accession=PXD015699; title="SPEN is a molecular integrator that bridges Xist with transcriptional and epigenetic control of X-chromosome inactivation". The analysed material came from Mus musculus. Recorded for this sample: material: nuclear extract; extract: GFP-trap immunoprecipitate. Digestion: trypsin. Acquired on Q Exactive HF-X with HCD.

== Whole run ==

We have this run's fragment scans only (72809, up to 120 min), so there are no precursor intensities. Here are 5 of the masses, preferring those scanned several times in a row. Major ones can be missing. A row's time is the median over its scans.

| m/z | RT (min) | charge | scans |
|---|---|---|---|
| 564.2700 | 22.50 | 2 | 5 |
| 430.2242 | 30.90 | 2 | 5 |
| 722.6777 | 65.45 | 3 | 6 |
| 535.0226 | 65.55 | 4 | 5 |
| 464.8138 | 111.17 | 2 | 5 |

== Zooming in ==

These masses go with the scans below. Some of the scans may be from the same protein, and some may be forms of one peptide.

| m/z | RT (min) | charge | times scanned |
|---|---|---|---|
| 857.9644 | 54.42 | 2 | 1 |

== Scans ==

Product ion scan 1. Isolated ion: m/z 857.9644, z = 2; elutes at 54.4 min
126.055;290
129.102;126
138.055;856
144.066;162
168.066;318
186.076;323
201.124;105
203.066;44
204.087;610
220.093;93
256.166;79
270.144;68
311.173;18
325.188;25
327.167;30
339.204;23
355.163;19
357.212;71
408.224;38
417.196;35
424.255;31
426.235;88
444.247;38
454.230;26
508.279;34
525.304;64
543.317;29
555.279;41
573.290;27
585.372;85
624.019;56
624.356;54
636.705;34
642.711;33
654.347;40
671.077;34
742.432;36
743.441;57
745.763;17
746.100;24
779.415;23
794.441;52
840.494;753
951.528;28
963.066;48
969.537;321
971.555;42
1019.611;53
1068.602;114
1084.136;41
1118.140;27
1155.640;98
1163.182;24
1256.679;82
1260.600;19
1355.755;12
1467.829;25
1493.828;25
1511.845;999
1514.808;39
Peak labels: 585.372 is y5, 743.441 is y7 +GT, 840.494 is y8 +P, 969.537 is y9 +E, 1068.602 is y10 +V, 1155.640 is y11 +S, 1256.679 is y12 +T, 1355.755 is y13 +V, 256.166 is b3 +GVV, 357.212 is b4 +T, 444.247 is b5 +S, 543.317 is b6 +V, 951.528 is y9-H2O, 339.204 is b4-H2O, 426.235 is b5-H2O, 525.304 is b6-H2O, 654.347 is b7-H2O, 129.102 is a2, 138.055 is oxonium HexNAc fragment, 144.066 is oxonium HexNAc fragment, 168.066 is oxonium HexNAc-2H2O, 186.076 is oxonium HexNAc-H2O, 204.087 is oxonium HexNAc, 1511.845 is Y0, 201.124 is internal VT, 417.196 is internal TSVE, 454.230 is internal PGTPT
Interpretation: GVVTSVEPGTPTVLR, carrying O-linked sugar of composition HexNAc1 (+203.079 Da) at an undetermined site, strong
Protein: Nuclear receptor corepressor 2 (Ncor2, Q9WU42)

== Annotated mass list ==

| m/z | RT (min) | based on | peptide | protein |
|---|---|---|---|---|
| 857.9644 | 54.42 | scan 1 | GVVTSVEPGTPTVLR with O-linked sugar of composition HexNAc1 (+203.079 Da) (unlocalised) | Ncor2 |